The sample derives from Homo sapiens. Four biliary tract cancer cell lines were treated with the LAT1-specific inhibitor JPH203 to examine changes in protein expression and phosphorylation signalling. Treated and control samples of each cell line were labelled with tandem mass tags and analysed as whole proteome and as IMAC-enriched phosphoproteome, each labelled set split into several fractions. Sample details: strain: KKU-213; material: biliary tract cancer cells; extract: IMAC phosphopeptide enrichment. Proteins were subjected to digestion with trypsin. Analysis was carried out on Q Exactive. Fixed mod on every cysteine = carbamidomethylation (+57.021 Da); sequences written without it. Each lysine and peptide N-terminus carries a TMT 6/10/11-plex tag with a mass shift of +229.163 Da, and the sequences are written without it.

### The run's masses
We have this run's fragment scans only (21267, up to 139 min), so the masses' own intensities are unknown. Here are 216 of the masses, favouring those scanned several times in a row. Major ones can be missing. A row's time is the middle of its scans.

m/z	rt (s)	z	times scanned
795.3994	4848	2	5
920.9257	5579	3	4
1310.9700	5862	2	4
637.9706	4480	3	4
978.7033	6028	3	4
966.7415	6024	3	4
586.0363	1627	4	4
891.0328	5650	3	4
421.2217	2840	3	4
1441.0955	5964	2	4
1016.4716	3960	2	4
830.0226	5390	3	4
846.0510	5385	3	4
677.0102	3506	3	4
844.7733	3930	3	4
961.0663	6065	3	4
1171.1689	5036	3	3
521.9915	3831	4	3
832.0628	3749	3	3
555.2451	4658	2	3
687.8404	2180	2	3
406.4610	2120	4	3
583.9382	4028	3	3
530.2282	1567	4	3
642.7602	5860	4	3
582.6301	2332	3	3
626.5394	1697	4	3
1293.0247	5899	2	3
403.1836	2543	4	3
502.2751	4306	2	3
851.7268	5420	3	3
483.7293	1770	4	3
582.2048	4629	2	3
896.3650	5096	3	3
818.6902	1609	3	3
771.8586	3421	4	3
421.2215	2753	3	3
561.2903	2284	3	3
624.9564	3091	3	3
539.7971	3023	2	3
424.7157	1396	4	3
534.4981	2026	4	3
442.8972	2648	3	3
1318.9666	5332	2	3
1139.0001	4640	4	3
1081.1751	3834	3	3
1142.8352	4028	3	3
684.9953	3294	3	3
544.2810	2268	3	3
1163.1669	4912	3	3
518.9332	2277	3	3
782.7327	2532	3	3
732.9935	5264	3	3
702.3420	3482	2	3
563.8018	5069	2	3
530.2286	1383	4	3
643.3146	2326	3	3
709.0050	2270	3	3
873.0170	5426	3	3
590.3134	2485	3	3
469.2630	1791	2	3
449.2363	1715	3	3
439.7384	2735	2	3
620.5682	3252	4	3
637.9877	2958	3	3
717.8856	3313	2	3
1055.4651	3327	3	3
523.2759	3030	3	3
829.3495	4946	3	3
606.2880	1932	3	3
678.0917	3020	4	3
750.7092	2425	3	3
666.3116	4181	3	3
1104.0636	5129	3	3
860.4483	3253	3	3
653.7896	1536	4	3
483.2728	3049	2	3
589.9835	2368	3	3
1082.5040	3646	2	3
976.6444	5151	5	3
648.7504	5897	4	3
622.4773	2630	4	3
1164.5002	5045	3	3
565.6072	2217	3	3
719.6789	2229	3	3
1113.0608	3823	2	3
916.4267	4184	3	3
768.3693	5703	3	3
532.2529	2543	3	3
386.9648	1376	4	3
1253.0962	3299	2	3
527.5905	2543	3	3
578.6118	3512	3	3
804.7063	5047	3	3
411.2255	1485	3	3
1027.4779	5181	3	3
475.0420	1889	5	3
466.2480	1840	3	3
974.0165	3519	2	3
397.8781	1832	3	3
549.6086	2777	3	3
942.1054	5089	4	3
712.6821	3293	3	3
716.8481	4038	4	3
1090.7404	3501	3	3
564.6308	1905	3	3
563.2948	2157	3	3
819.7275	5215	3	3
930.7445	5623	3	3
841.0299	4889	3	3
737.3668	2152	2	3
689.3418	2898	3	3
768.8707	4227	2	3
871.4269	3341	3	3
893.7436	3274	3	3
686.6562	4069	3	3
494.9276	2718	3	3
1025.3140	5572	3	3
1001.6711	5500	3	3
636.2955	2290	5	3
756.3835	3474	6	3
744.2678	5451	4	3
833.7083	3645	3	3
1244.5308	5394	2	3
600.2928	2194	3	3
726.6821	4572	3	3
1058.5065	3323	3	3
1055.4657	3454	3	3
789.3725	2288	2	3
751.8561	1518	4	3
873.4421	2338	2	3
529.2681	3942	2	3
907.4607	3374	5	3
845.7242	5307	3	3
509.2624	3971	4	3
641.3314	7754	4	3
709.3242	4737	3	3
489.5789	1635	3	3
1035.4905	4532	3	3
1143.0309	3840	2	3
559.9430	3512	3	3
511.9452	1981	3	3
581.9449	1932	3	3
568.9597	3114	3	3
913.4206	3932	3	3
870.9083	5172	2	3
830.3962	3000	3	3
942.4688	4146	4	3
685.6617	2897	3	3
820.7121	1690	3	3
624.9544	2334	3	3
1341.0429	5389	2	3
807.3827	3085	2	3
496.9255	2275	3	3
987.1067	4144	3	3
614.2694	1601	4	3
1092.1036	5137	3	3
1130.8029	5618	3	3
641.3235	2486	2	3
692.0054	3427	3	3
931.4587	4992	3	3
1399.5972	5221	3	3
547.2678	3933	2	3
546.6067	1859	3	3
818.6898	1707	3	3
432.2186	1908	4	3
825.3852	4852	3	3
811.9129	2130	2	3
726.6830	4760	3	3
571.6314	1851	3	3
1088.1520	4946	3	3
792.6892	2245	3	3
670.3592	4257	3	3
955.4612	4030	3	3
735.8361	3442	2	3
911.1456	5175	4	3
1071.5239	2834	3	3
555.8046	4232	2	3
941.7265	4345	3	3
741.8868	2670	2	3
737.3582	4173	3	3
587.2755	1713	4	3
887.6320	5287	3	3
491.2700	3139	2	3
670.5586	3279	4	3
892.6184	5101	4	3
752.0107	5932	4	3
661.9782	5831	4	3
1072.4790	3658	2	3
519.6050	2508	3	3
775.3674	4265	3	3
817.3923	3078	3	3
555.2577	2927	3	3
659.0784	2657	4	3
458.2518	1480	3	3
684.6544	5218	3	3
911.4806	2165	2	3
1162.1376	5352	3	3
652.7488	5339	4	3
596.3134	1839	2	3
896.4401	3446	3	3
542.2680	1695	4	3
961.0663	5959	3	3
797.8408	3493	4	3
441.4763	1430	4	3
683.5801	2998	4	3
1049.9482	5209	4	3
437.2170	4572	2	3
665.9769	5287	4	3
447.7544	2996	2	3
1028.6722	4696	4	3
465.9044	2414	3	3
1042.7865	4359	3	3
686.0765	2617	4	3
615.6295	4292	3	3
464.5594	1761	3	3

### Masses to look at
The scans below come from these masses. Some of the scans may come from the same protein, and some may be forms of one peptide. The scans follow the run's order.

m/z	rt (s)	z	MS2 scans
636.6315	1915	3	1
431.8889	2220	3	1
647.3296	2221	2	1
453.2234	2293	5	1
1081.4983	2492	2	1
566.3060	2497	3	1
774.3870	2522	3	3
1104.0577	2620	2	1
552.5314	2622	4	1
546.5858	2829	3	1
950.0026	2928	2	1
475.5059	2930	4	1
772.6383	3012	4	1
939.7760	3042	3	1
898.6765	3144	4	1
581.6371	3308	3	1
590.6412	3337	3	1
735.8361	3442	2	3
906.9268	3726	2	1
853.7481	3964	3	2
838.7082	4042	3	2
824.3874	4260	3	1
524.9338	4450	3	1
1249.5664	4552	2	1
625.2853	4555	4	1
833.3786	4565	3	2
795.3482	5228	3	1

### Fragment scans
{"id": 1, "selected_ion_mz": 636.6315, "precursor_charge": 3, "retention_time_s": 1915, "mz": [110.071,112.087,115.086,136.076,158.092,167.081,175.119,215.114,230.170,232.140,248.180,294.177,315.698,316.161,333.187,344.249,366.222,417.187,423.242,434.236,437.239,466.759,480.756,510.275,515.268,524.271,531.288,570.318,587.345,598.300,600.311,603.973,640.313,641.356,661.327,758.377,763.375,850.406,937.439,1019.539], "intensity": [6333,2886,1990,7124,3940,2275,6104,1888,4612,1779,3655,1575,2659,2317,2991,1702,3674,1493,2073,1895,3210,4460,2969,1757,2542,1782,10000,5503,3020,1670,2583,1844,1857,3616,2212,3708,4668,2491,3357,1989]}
Peptide call: RSNATNSSYS[Phospho]PTTGR
Certainty: 0.99
Protein: Rho guanine nucleotide exchange factor TIAM1 (TIAM1, Q13009)
Annotation:
112.087	immonium R-NH3
136.076	immonium Y
158.092	y1-NH3
175.119	y1
215.114	y2-NH3
230.170	tag ion
232.140	y2
294.177	b3^2+
316.161	y3-NH3
333.187	y3
434.236	y4
437.239	b6^2+
480.756	b7^2+
515.268	b8-H2O^2+
524.271	b8^2+
531.288	y5
570.318	b3-NH3
587.345	b3
600.311	y6-H3PO4
603.973	precursor-H3PO4^3+
640.313	b10-H3PO4^2+
641.356	b4-NH3
763.375	y7-H3PO4
850.406	y8-H3PO4
937.439	y9-H3PO4

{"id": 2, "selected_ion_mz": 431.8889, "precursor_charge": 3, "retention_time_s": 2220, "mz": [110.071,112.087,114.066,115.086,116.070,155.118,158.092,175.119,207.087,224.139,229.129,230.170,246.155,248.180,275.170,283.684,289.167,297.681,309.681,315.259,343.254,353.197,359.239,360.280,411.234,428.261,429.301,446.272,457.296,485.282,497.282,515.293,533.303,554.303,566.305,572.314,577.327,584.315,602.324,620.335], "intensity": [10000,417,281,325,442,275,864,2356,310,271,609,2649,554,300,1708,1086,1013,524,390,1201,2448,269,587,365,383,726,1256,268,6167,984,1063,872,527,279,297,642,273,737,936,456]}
Peptide call: INHS[Phospho]SSLAR
Certainty: 0.70
Alternatives: INHSS[Phospho]SLAR - 0.20; INHSSS[Phospho]LAR - 0.05
The fragments leave the site open.
Protein: Protein furry homolog-like (FRYL, O94915)
Annotation (best match):
110.071	immonium H
112.087	immonium R-NH3
158.092	y1-NH3
175.119	y1
229.129	y2-NH3
230.170	tag ion
246.155	y2
289.167	b3-NH3^2+
297.681	b3^2+
315.259	a1
343.254	b1
359.239	y3
428.261	y4-H2O
429.301	a2
446.272	y4
457.296	b2
515.293	y5-H2O
533.303	y5
577.327	b3-NH3
602.324	y6-H3PO4

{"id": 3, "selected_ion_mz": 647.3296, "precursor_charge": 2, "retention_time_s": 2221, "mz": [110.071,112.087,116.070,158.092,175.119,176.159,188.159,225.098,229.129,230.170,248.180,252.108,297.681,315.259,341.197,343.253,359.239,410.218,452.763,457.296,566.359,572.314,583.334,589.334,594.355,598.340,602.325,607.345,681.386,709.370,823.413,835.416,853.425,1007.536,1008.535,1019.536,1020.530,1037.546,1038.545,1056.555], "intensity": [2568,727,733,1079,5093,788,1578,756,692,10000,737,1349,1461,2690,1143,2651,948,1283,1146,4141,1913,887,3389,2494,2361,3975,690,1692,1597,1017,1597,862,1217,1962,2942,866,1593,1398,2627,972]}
Peptide call: INHSSS[Phospho]LAR
Certainty: 0.60
Alternatives: INHSS[Phospho]SLAR - 0.40
The fragments leave the site open.
Protein: Protein furry homolog-like (FRYL, O94915)
Annotation (best match):
110.071	immonium H
112.087	immonium R-NH3
158.092	y1-NH3
175.119	y1
225.098	int(HS)
229.129	y2-NH3
230.170	tag ion
252.108	int(NH)
315.259	a1
341.197	b4^2+
343.253	b1
359.239	y3
457.296	b2
566.359	a3
594.355	b3
598.340	precursor-H3PO4^2+
602.325	y6-H3PO4
681.386	b4
853.425	y8-H3PO4

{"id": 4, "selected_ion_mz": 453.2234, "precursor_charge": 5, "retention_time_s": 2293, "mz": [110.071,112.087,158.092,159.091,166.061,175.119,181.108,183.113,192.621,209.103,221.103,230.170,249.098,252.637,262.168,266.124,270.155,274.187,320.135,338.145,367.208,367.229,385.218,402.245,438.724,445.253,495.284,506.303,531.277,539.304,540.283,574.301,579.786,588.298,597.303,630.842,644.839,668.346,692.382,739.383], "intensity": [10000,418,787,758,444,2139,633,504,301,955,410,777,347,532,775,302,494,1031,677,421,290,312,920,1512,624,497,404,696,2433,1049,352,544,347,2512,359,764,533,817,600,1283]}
Peptide call: HRWPT[Phospho]GDNIHAEHQVR
Certainty: 0.99
Protein: Pumilio homolog 1 (PUM1, Q14671)
Annotation:
110.071	immonium H
112.087	immonium R-NH3
158.092	y1-NH3
159.091	immonium W
175.119	y1
181.108	int(HA-CO)
209.103	int(HA)
230.170	tag ion
262.168	b2^2+
266.124	int(HQ)
270.155	y4^2+
274.187	y2
320.135	int(HAE-H2O)
338.145	int(HAE)
367.229	b1
385.218	y3-NH3
402.245	y3
438.724	y7^2+
445.253	b5-H3PO4^2+
506.303	b2-NH3
531.277	b7-H3PO4^2+
539.304	y4
588.298	b8-H3PO4^2+
644.839	b9-H3PO4^2+
668.346	y5
692.382	b3-NH3
739.383	y6

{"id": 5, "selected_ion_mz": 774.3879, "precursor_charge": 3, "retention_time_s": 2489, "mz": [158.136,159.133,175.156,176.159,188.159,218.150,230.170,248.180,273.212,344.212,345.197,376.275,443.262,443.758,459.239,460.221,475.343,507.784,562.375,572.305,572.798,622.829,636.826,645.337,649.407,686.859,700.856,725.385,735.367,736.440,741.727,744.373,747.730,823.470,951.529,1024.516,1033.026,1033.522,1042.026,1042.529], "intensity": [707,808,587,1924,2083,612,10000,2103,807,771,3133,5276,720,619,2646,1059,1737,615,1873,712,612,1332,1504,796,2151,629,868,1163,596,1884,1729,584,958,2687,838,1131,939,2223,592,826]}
Peptide call: NDKS[Phospho]EEEQSSSSVK
Certainty: 0.99
Protein: Heterogeneous nuclear ribonucleoproteins C1/C2 (HNRNPC, P07910)
Annotation:
230.170	tag ion
344.212	b1
376.275	y1
443.262	b4-H3PO4^2+
459.239	b2
475.343	y2
507.784	b5-H3PO4^2+
562.375	y3
572.305	b6-H3PO4^2+
636.826	b7-H3PO4^2+
649.407	y4
700.856	b8-H3PO4^2+
736.440	y5
741.727	precursor-H3PO4^3+
744.373	b9-H3PO4^2+
823.470	y6
951.529	y7

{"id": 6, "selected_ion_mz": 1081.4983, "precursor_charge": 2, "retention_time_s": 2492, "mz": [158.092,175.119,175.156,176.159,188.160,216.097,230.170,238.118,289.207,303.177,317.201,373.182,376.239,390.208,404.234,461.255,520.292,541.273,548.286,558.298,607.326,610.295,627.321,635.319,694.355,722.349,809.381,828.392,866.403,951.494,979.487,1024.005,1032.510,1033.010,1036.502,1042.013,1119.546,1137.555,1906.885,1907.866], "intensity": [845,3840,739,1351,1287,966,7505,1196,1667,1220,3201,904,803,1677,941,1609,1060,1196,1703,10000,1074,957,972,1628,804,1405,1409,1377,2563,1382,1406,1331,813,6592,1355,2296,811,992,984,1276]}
Peptide call: SSGSSSSGLGTVSNS[Phospho]PASQR
Certainty: 0.95
Protein: Histone lysine demethylase PHF8 (PHF8, Q9UPP1)
Annotation:
158.092	y1-NH3
175.119	y1
216.097	int(SQ)
230.170	tag ion
289.207	a1
303.177	y2
317.201	b1
373.182	y3-NH3
376.239	a2
390.208	y3
404.234	b2
461.255	b3
520.292	a4
541.273	y5-NH3
548.286	b4
558.298	y5
607.326	a5
627.321	y6-H3PO4
635.319	b5
694.355	a6
722.349	b6
809.381	b7
828.392	y8-H3PO4
866.403	b8
951.494	a9
979.487	b9
1032.510	precursor-H3PO4^2+
1036.502	b10
1119.546	b11-H2O
1137.555	b11

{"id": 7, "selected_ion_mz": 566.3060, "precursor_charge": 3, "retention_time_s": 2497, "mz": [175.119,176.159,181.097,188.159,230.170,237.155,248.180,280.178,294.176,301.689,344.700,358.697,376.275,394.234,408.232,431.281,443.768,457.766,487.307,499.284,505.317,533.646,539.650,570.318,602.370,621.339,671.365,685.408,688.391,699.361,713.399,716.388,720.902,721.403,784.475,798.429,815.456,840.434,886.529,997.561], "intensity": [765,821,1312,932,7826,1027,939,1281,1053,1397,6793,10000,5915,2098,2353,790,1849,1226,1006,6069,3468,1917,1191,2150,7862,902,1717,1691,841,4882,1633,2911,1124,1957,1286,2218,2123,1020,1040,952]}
Peptide call: SRNEVVT[Phospho]PEK
Certainty: 0.99
Protein: BRCA1-associated RING domain protein 1 (BARD1, Q99728)
Annotation:
230.170	tag ion
237.155	b2^2+
294.176	b3^2+
301.689	y3^2+
358.697	b4^2+
376.275	y1
408.232	b5^2+
457.766	b6^2+
487.307	y2-H2O
499.284	b7-H3PO4^2+
505.317	y2
533.646	precursor-H3PO4^3+
570.318	b3-NH3
602.370	y3
685.408	y4-H3PO4
688.391	a4
699.361	b4-NH3
716.388	b4
784.475	y5-H3PO4
798.429	b5-NH3
815.456	b5
997.561	b7-H3PO4

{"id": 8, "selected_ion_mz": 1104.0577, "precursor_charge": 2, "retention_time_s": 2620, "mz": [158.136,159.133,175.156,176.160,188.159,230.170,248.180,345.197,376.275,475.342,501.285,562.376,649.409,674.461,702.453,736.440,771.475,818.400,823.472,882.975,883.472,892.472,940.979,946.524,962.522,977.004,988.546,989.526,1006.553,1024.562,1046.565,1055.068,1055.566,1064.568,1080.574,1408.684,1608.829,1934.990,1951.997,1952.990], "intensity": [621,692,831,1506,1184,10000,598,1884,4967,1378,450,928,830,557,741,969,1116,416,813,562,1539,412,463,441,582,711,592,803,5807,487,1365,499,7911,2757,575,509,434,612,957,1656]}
Compared with scan 5, the neutral mass is about 114.04 Da lighter. The peaks in common include that scan's y1, y2, y3, y4, y5 and y6. Shifted by that mass: that scan's b2 to 345.197 (b1 here).
Peptide call: DKS[Phospho]EEEQSSSSVK
Certainty: 0.99
Protein: Heterogeneous nuclear ribonucleoproteins C1/C2 (HNRNPC, P07910)
Annotation:
230.170	tag ion
345.197	b1
376.275	y1
475.342	y2
562.376	y3
649.409	y4
674.461	a2
702.453	b2
736.440	y5
771.475	b3-H3PO4
823.472	y6
882.975	y12-H3PO4^2+
1055.068	precursor-H3PO4^2+
1080.574	y8

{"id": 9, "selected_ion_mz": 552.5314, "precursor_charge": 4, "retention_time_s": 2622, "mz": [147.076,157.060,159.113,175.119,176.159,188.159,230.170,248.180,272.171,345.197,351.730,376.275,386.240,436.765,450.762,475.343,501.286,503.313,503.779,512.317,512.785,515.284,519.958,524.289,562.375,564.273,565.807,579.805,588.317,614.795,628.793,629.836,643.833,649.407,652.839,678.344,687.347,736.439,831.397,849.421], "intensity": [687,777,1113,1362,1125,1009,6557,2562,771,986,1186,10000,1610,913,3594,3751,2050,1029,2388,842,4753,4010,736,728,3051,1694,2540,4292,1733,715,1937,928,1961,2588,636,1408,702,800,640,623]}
The same neutral mass as scan 8, in a different charge state and at about the same time. The peaks in common include scan 8's b1, y1, y2, y3, y4 and y5.
Peptide call: DKS[Phospho]EEEQSSSSVK
Certainty: 0.99
Protein: Heterogeneous nuclear ribonucleoproteins C1/C2 (HNRNPC, P07910)
Annotation:
230.170	tag ion
345.197	b1
351.730	b2^2+
376.275	y1
386.240	b3-H3PO4^2+
450.762	b4-H3PO4^2+
475.343	y2
515.284	b5-H3PO4^2+
562.375	y3
564.273	b5^2+
579.805	b6-H3PO4^2+
628.793	b6^2+
643.833	b7-H3PO4^2+
649.407	y4
687.347	b8-H3PO4^2+
736.439	y5

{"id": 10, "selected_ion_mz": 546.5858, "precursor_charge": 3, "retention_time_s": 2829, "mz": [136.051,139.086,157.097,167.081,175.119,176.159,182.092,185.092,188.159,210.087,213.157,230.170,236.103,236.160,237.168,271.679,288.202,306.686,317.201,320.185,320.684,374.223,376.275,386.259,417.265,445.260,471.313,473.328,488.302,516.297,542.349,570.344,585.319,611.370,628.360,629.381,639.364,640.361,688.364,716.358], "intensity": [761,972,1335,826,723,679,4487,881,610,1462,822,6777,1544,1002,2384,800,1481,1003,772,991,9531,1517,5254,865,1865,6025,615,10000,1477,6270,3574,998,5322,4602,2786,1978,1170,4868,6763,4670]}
Peptide call: SGAAS[Phospho]MPSS[Phospho]PK
Certainty: 0.98
Protein: Pleckstrin homology-like domain family B member 2 (PHLDB2, Q86SQ0)
Annotation:
157.097	int(PS-CO)
167.081	int(PS-H2O)
185.092	int(PS)
230.170	tag ion
237.168	y2^2+
271.679	y3-H3PO4^2+
317.201	b1
374.223	b2
376.275	y1
417.265	a3
445.260	b3
473.328	y2
488.302	a4
516.297	b4
542.349	y3-H3PO4
585.319	b5-H3PO4
629.381	y4-H3PO4
716.358	b6-H3PO4

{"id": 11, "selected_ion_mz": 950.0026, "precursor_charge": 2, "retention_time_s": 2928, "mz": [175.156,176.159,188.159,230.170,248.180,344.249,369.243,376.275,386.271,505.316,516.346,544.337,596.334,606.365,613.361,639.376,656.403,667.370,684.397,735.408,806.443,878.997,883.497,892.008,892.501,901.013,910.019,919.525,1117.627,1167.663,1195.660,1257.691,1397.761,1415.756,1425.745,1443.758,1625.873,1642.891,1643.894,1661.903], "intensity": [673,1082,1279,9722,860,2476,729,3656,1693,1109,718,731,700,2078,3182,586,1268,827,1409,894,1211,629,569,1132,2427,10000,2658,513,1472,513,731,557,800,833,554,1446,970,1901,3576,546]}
Peptide call: RSAS[Phospho]APTLAETEK
Certainty: 0.98
Protein: a variant or close relative of Liprin-beta-1 (PPFIBP1, Q86W92)
Annotation:
230.170	tag ion
376.275	y1
386.271	b1
505.316	y2
516.346	a3
544.337	b3
606.365	y3
613.361	b4-H3PO4
684.397	b5-H3PO4
735.408	y4
806.443	y5
901.013	precursor-H3PO4^2+
919.525	y6
1117.627	y8
1195.660	b10-H3PO4
1257.691	y10-H3PO4
1415.756	y12-H3PO4
1425.745	b12-H3PO4

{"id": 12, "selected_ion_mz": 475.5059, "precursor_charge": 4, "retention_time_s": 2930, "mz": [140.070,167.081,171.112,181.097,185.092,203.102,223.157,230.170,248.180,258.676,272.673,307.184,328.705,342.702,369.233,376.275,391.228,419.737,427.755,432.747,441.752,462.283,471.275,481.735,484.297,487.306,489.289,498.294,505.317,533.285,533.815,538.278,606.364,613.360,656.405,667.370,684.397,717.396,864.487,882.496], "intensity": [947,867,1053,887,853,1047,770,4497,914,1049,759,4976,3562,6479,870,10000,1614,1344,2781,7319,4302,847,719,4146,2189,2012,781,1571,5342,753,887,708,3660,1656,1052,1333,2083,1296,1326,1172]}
Same neutral mass as scan 11, in a different charge state and at about the same time. The peaks in common include scan 11's y1, y2 and y3.
Peptide call: RSAS[Phospho]APTLAETEK
Certainty: 0.95
Protein: a variant or close relative of Liprin-beta-1 (PPFIBP1, Q86W92)
Annotation:
230.170	tag ion
272.673	b3^2+
307.184	b4-H3PO4^2+
342.702	b5-H3PO4^2+
376.275	y1
391.228	b6-H3PO4^2+
441.752	b7-H3PO4^2+
481.735	b7-H2O^2+
487.306	y2-H2O
498.294	b8-H3PO4^2+
505.317	y2
533.815	b9-H3PO4^2+
538.278	b8-H2O^2+
606.364	y3
613.360	b4-H3PO4
684.397	b5-H3PO4
717.396	y4-H2O
882.496	b7-H3PO4

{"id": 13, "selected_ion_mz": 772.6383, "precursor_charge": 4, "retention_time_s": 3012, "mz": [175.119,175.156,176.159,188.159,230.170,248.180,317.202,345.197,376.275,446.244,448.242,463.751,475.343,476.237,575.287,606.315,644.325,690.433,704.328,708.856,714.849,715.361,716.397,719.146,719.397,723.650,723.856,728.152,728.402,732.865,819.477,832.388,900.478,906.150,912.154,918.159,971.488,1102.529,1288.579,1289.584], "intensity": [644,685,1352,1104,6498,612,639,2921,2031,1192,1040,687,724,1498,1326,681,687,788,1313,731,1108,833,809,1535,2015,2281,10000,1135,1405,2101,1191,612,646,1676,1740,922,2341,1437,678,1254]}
Peptide call: SEEEQSS[Phospho]SS[Phospho]VKKDETNVK
Certainty: 0.20
Alternatives: SEEEQSS[Phospho]S[Phospho]SVKKDETNVK - 0.15; SEEEQS[Phospho]S[Phospho]SSVKKDETNVK - 0.15; SEEEQS[Phospho]SSS[Phospho]VKKDETNVK - 0.15
The fragments leave the site open.
Protein: Heterogeneous nuclear ribonucleoproteins C1/C2 (HNRNPC, P07910), if the peptide is right
Annotation (best match):
230.170	tag ion
317.202	b1
376.275	y1
446.244	b2
475.343	y2
575.287	b3
690.433	y4
704.328	b4
819.477	y5
832.388	b5

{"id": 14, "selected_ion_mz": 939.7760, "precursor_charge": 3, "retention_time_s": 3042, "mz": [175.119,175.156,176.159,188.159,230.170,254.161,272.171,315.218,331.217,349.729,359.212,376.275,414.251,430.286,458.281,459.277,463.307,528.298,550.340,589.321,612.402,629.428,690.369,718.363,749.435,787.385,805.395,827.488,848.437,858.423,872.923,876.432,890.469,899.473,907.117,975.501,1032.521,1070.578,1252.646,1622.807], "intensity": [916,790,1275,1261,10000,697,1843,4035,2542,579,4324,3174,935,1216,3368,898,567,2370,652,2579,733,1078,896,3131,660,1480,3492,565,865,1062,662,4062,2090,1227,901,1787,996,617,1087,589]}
Peptide call: EVMESAVGNSSGSGQNEES[Phospho]PRK
Certainty: 0.99
Protein: F-box only protein 28 (FBXO28, Q9NVF7)
Annotation:
230.170	tag ion
254.161	int(PR)
315.218	y3^2+
331.217	a1
349.729	y4-H3PO4^2+
359.212	b1
376.275	y1
414.251	y5-H3PO4^2+
430.286	a2
458.281	b2
589.321	b3
612.402	y3-NH3
629.428	y3
690.369	a4
718.363	b4
787.385	b5-H2O
805.395	b5
827.488	y5-H3PO4
848.437	a6
858.423	b6-H2O
872.923	y15-H3PO4^2+
876.432	b6
907.117	precursor-H3PO4^3+
975.501	b7
1032.521	b8
1070.578	y7-H3PO4

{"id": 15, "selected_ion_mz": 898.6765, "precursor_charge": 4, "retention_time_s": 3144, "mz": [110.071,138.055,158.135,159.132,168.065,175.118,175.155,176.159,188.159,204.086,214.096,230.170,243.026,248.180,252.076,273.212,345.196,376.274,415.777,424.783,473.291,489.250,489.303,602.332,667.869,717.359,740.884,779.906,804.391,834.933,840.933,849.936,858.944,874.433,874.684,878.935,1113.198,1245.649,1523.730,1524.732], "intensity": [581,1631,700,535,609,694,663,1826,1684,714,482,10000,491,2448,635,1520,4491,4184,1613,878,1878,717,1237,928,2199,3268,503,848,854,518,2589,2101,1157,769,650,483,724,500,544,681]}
Peptide call: N[Deamidated]GS[Phospho]LDSPGKQDTEEDEEEDEKDK
Certainty: 0.55
Protein: Nuclear migration protein nudC (NUDC, Q9Y266), if the peptide is right
Annotation:
230.170	tag ion
345.196	b1
376.274	y1
415.777	y3-H2O^2+
424.783	y3^2+
473.291	y2-H2O
489.303	y4^2+
602.332	y6-H2O^2+
717.359	int(DEKD)

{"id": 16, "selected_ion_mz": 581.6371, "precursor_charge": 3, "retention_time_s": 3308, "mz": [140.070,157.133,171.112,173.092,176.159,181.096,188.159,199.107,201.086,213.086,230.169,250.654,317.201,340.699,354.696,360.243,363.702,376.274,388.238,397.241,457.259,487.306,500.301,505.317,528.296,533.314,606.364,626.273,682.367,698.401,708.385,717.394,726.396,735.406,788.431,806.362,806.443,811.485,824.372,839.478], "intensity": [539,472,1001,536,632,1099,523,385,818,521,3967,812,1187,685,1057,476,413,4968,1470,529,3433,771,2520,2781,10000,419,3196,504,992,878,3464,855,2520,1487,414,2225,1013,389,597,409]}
Relative to scan 11, the neutral mass is about 156.10 Da lighter. Recurring here: scan 11's y1, y2, y3, y4 and y5. Moved by the same mass: scan 11's b3 to 388.238 (b2 here).
Peptide call: SAS[Phospho]APTLAETEK
Certainty: 0.99
Protein: a variant or close relative of Liprin-beta-1 (PPFIBP1, Q86W92)
Annotation:
171.112	int(PT-CO)
173.092	int(AE-CO)
181.096	int(PT-H2O)
199.107	int(PT)
201.086	int(AE)
230.169	tag ion
317.201	b1
360.243	a2
376.274	y1
388.238	b2
457.259	b3-H3PO4
487.306	y2-H2O
505.317	y2
528.296	b4-H3PO4
606.364	y3
626.273	b4
717.394	y4-H2O
726.396	b6-H3PO4
735.406	y4
788.431	y5-H2O
806.362	b6-H2O
806.443	y5
824.372	b6
839.478	b7-H3PO4

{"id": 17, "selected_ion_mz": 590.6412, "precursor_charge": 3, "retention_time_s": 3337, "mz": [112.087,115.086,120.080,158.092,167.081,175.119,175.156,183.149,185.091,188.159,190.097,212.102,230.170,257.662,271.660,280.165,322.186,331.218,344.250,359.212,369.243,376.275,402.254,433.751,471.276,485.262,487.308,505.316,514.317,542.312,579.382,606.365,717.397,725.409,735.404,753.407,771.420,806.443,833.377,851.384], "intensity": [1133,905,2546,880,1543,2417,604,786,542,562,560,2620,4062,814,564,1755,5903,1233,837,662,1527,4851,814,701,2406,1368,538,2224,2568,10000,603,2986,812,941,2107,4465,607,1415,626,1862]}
Peptide call: TAS[Phospho]APNLAETEK
Certainty: 0.99
Protein: Liprin-beta-1 (PPFIBP1, Q86W92)
Annotation:
212.102	int(PN)
230.170	tag ion
331.218	b1
376.275	y1
402.254	b2
471.276	b3-H3PO4
487.308	y2-H2O
505.316	y2
542.312	b4-H3PO4
606.365	y3
717.397	y4-H2O
735.404	y4
753.407	b6-H3PO4
806.443	y5
833.377	b6-H2O
851.384	b6

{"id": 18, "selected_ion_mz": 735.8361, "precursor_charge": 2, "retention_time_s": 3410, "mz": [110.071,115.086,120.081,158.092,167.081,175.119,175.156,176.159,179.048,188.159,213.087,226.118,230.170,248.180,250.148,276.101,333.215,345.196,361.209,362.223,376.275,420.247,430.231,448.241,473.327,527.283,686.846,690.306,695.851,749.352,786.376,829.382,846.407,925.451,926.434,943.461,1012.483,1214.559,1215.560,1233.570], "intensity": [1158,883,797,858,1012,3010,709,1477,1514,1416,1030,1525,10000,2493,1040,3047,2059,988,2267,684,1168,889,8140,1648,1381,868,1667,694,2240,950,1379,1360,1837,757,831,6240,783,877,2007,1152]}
Peptide call: MS[Phospho]PPPSGFGER
Certainty: 0.99
Protein: Isoform 2 of Ribonucleoprotein PTB-binding 1 (RAVER1, Q8IY67-2)
Annotation:
120.081	immonium F
158.092	y1-NH3
175.119	y1
230.170	tag ion
333.215	a1
361.209	b1
430.231	b2-H3PO4
527.283	b3-H3PO4
686.846	precursor-H3PO4^2+
749.352	y7
829.382	y8-NH3
846.407	y8
925.451	y9-H2O
926.434	y9-NH3
943.461	y9
1012.483	y10-H3PO4

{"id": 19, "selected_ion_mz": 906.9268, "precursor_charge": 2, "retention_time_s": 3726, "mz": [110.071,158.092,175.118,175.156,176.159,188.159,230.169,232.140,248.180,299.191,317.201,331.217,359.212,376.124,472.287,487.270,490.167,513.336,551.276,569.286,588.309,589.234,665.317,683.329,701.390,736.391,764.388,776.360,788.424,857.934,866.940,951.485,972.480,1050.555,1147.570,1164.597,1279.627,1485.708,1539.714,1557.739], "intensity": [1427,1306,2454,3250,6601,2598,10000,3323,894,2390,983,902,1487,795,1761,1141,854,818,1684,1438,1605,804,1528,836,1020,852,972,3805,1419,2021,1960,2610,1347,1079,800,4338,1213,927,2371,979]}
Peptide call: S[Phospho]HDNVYSLGGLEGR
Certainty: 0.99
Protein: Pleckstrin homology-like domain family B member 2 (PHLDB2, Q86SQ0)
Annotation:
110.071	immonium H
158.092	y1-NH3
175.118	y1
230.169	tag ion
232.140	y2
551.276	b3-H3PO4
588.309	y6
665.317	b4-H3PO4
701.390	y7
764.388	b5-H3PO4
788.424	y8
857.934	precursor-H3PO4^2+
951.485	y9
1050.555	y10
1147.570	y11-NH3
1164.597	y11
1279.627	y12

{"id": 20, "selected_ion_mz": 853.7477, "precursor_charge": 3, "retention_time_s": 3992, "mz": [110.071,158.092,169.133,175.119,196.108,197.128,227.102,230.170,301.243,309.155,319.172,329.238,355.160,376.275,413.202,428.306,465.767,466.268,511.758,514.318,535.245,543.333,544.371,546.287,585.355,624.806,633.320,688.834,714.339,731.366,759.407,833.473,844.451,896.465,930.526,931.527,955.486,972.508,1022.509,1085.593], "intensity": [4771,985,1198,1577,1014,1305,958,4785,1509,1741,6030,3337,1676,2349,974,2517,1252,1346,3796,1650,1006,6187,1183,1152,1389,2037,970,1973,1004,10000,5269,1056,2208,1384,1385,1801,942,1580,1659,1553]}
Peptide call: VVN[Deamidated]T[Phospho]DHGSPEQLQIPVTDSGR
Certainty: 0.90
Protein: Splicing regulator SDE2 (SDE2, Q6IQ49)
Annotation:
110.071	immonium H
158.092	y1-NH3
169.133	int(PV-CO)
175.119	y1
197.128	int(PV)
227.102	int(PE)
230.170	tag ion
301.243	a1
319.172	y3
329.238	b1
355.160	int(PEQ)
413.202	int(PVTD)
428.306	b2
511.758	b8-H3PO4^2+
535.245	y5
543.333	b3
624.806	b10-H3PO4^2+
688.834	b11-H3PO4^2+
714.339	y7-NH3
731.366	y7
844.451	y8
955.486	y9-NH3
972.508	y9
1022.509	b8-H3PO4
1085.593	y10

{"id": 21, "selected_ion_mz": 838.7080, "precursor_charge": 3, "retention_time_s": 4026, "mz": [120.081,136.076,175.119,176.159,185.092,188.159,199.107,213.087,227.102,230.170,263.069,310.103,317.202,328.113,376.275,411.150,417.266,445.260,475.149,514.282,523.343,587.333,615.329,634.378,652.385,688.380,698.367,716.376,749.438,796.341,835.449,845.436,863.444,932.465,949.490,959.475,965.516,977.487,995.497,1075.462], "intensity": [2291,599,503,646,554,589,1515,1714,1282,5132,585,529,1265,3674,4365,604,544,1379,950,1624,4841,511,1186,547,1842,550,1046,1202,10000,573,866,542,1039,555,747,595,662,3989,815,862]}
Peptide call: SQS[Phospho]TTFNPDDM[Oxidation]SEPEFK
Certainty: 0.80
Alternatives: SQST[Phospho]TFNPDDM[Oxidation]SEPEFK - 0.15; SQSTT[Phospho]FNPDDM[Oxidation]SEPEFK - 0.05
The fragments leave the site open.
Protein: Liprin-beta-1 (PPFIBP1, Q86W92)
Annotation (best match):
120.081	immonium F
185.092	int(PD-CO)
199.107	int(EP-CO)
213.087	int(PD)
227.102	int(EP)
230.170	tag ion
263.069	int(DM[Oxidation])
317.202	b1
328.113	int(PDD)
376.275	y1
417.266	a2
445.260	b2
475.149	int(PDDM[Oxidation])
514.282	b3-H3PO4
523.343	y2
615.329	b4-H3PO4
634.378	y3-H2O
652.385	y3
716.376	b5-H3PO4
749.438	y4
796.341	b5-H2O
863.444	b6-H3PO4
965.516	y6
977.487	b7-H3PO4
1075.462	b7

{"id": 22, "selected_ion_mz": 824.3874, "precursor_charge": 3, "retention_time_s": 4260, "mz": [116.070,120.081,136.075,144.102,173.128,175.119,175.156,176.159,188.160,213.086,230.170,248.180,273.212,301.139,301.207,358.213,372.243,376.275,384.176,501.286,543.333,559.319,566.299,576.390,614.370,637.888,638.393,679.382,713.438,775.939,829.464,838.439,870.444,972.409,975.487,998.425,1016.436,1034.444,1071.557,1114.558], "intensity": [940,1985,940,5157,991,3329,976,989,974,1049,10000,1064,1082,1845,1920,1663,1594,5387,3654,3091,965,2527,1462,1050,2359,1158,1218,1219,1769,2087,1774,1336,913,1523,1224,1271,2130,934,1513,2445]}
Peptide call: AAETS[Phospho]DDDLIPFGDRPTVSR
Certainty: 0.45
Alternatives: AAET[Phospho]SDDDLIPFGDRPTVSR - 0.40
The fragments leave the site open.
Protein: Roquin-1 (RC3H1, Q5TC82)
Annotation (best match):
120.081	immonium F
175.119	y1
230.170	tag ion
273.212	a1
301.207	b1
358.213	y6^2+
372.243	b2
501.286	b3
559.319	y5
566.299	y10^2+
679.382	y12^2+
870.444	y8-NH3
1016.436	b8-H3PO4
1114.558	y10-NH3

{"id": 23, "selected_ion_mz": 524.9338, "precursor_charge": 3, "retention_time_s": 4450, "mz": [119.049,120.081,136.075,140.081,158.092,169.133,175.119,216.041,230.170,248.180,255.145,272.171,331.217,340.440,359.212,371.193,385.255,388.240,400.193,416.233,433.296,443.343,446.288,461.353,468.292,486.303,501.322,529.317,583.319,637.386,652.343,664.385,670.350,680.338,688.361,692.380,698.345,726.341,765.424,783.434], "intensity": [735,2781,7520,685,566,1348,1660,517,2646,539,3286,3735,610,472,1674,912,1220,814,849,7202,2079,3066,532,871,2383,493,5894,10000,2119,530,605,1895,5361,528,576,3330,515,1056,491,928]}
Peptide call: EGLYLSDT[Phospho]LPR
Certainty: 0.75
Alternatives: EGLYLS[Phospho]DTLPR - 0.25
The fragments leave the site open.
Protein: Pleckstrin homology-like domain family B member 2 (PHLDB2, Q86SQ0)
Annotation (best match):
136.075	immonium Y
158.092	y1-NH3
175.119	y1
230.170	tag ion
255.145	y2-NH3
272.171	y2
331.217	a1
359.212	b1
385.255	y3
388.240	a2
416.233	b2
468.292	y4-H3PO4
501.322	a3
529.317	b3
583.319	y5-H3PO4
664.385	a4
670.350	y6-H3PO4
692.380	b4
783.434	y7-H3PO4

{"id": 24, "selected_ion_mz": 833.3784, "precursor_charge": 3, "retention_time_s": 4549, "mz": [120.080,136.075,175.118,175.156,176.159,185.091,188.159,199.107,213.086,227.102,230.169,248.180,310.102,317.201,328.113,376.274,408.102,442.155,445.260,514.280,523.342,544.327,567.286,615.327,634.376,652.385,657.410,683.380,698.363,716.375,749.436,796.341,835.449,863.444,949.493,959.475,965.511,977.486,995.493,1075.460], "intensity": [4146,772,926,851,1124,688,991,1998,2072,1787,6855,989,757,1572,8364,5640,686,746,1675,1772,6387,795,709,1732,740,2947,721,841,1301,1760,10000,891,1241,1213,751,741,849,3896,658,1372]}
Peptide call: SQS[Phospho]TTFNPDDMSEPEFK
Certainty: 0.80
Alternatives: SQST[Phospho]TFNPDDMSEPEFK - 0.10; SQSTT[Phospho]FNPDDMSEPEFK - 0.05
The fragments leave the site open.
Protein: Liprin-beta-1 (PPFIBP1, Q86W92)
Annotation (best match):
120.080	immonium F
185.091	int(PD-CO)
199.107	int(EP-CO)
213.086	int(PD)
227.102	int(EP)
230.169	tag ion
317.201	b1
328.113	int(PDD)
376.274	y1
442.155	int(NPDD)
445.260	b2
514.280	b3-H3PO4
523.342	y2
615.327	b4-H3PO4
634.376	y3-H2O
652.385	y3
716.375	b5-H3PO4
749.436	y4
796.341	b5-H2O
863.444	b6-H3PO4
965.511	y6
977.486	b7-H3PO4
1075.460	b7

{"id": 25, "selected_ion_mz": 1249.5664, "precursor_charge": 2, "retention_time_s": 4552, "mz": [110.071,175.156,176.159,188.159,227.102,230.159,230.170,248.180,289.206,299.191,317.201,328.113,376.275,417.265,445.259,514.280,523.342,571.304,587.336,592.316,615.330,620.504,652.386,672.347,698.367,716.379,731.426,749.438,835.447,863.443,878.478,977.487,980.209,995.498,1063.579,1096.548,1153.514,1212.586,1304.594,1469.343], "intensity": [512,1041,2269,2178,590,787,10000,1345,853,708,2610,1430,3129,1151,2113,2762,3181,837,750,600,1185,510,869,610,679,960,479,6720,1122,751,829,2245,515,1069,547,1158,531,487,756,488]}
Peptide call: SQS[Phospho]TTFNPDDMSEPEFK
Certainty: 0.80
Alternatives: SQST[Phospho]TFNPDDMSEPEFK - 0.10; SQSTT[Phospho]FNPDDMSEPEFK - 0.05
The fragments leave the site open.
Protein: Liprin-beta-1 (PPFIBP1, Q86W92)
Annotation (best match):
227.102	int(EP)
230.170	tag ion
289.206	a1
317.201	b1
328.113	int(PDD)
376.275	y1
417.265	a2
445.259	b2
514.280	b3-H3PO4
523.342	y2
615.330	b4-H3PO4
652.386	y3
716.379	b5-H3PO4
731.426	y4-H2O
749.438	y4
863.443	b6-H3PO4
878.478	y5
977.487	b7-H3PO4
1096.548	y7
1304.594	b10-H3PO4

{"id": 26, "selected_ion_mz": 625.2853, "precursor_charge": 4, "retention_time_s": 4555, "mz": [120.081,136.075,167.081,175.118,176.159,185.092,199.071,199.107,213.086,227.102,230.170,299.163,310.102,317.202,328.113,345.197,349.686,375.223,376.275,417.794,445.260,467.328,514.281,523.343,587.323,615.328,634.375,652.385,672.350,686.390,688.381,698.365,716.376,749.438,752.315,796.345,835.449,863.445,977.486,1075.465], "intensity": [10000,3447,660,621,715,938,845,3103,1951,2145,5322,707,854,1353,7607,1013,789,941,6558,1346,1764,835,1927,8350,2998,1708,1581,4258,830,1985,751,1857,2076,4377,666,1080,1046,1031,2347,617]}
Peptide call: SQS[Phospho]TTFNPDDMSEPEFK
Certainty: 0.85
Alternatives: SQST[Phospho]TFNPDDMSEPEFK - 0.10
The fragments leave the site open.
Protein: Liprin-beta-1 (PPFIBP1, Q86W92)
Annotation (best match):
120.081	immonium F
185.092	int(PD-CO)
199.107	int(EP-CO)
213.086	int(PD)
227.102	int(EP)
230.170	tag ion
317.202	b1
328.113	int(PDD)
375.223	y4^2+
376.275	y1
445.260	b2
514.281	b3-H3PO4
523.343	y2
615.328	b4-H3PO4
634.375	y3-H2O
652.385	y3
716.376	b5-H3PO4
749.438	y4
796.345	b5-H2O
863.445	b6-H3PO4
977.486	b7-H3PO4
1075.465	b7

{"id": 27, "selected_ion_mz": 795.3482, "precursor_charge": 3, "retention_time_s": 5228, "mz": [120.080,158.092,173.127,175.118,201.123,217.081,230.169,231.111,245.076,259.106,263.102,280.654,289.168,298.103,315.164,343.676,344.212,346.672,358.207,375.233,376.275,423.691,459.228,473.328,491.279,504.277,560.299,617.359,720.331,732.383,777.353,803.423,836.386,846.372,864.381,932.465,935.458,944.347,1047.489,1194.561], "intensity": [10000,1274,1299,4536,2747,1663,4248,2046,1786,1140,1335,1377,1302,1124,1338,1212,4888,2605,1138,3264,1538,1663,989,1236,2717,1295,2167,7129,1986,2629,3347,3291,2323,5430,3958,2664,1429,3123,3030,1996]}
Peptide call: NFS[Phospho]CGSVEFDEADLESLR
Certainty: 0.99
Protein: Pleckstrin homology-like domain family B member 2 (PHLDB2, Q86SQ0)
Annotation:
120.080	immonium F
158.092	y1-NH3
173.127	int(SL-CO)
175.118	y1
201.123	int(SL)
217.081	int(ES)
230.169	tag ion
245.076	int(DE)
263.102	int(FD)
344.212	b1
358.207	y3-NH3
375.233	y3
491.279	b2
504.277	y4
560.299	b3-H3PO4
617.359	y5
720.331	b4-H3PO4
732.383	y6
777.353	b5-H3PO4
803.423	y7
864.381	b6-H3PO4
932.465	y8
944.347	b6-H2O
1047.489	y9
1194.561	y10

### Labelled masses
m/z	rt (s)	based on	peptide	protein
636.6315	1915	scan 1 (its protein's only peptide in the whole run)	RSNATNSSYS[Phospho]PTTGR	TIAM1 (rests on one peptide)
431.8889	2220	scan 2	INHS[Phospho]SSLAR (site uncertain)	FRYL
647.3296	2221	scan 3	INHSSS[Phospho]LAR (site uncertain)	FRYL
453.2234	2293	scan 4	HRWPT[Phospho]GDNIHAEHQVR	PUM1
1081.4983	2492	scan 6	SSGSSSSGLGTVSNS[Phospho]PASQR	PHF8
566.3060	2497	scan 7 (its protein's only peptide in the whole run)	SRNEVVT[Phospho]PEK	BARD1 (rests on one peptide)
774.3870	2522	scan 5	NDKS[Phospho]EEEQSSSSVK	HNRNPC
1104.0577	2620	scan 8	DKS[Phospho]EEEQSSSSVK	HNRNPC
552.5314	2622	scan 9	DKS[Phospho]EEEQSSSSVK	HNRNPC
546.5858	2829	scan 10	SGAAS[Phospho]MPSS[Phospho]PK	PHLDB2
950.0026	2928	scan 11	RSAS[Phospho]APTLAETEK	a variant or close relative of PPFIBP1
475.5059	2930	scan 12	RSAS[Phospho]APTLAETEK	a variant or close relative of PPFIBP1
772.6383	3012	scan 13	SEEEQSS[Phospho]SS[Phospho]VKKDETNVK (only a guess)	HNRNPC, if the peptide is right
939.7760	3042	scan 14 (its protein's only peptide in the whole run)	EVMESAVGNSSGSGQNEES[Phospho]PRK	FBXO28 (rests on one peptide)
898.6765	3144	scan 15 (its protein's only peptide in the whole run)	N[Deamidated]GS[Phospho]LDSPGKQDTEEDEEEDEKDK (uncertain)	NUDC, if the peptide is right (rests on one peptide)
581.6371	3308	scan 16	SAS[Phospho]APTLAETEK	a variant or close relative of PPFIBP1
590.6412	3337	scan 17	TAS[Phospho]APNLAETEK	PPFIBP1
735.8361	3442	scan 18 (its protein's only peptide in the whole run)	MS[Phospho]PPPSGFGER	RAVER1 (rests on one peptide)
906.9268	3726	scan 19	S[Phospho]HDNVYSLGGLEGR	PHLDB2
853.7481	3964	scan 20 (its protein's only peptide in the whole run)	VVN[Deamidated]T[Phospho]DHGSPEQLQIPVTDSGR	SDE2 (rests on one peptide)
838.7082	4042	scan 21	SQS[Phospho]TTFNPDDM[Oxidation]SEPEFK (site uncertain)	PPFIBP1
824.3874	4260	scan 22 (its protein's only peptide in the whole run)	AAETS[Phospho]DDDLIPFGDRPTVSR (site uncertain)	RC3H1 (rests on one peptide)
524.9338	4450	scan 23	EGLYLSDT[Phospho]LPR (site uncertain)	PHLDB2
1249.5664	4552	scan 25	SQS[Phospho]TTFNPDDMSEPEFK (site uncertain)	PPFIBP1
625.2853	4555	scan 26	SQS[Phospho]TTFNPDDMSEPEFK (site uncertain)	PPFIBP1
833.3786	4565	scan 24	SQS[Phospho]TTFNPDDMSEPEFK (site uncertain)	PPFIBP1
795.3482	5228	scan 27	NFS[Phospho]CGSVEFDEADLESLR	PHLDB2

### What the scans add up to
- Scans 5, 8 and 9: 2 peptides of Heterogeneous nuclear ribonucleoproteins C1/C2 (HNRNPC, P07910). These scans cover residues 230-243 of its 306 residues. Scan 13 may belong here too.
- Scans 10, 19, 23 and 27: 4 peptides of Pleckstrin homology-like domain family B member 2 (PHLDB2, Q86SQ0). These scans cover residues 157-170, 196-206, 382-399 and 891-901 of its 1253 residues.
- Scans 11, 12, 16, 17, 21, 24, 25 and 26: 4 peptides of Liprin-beta-1 (PPFIBP1, Q86W92) or of its close relatives.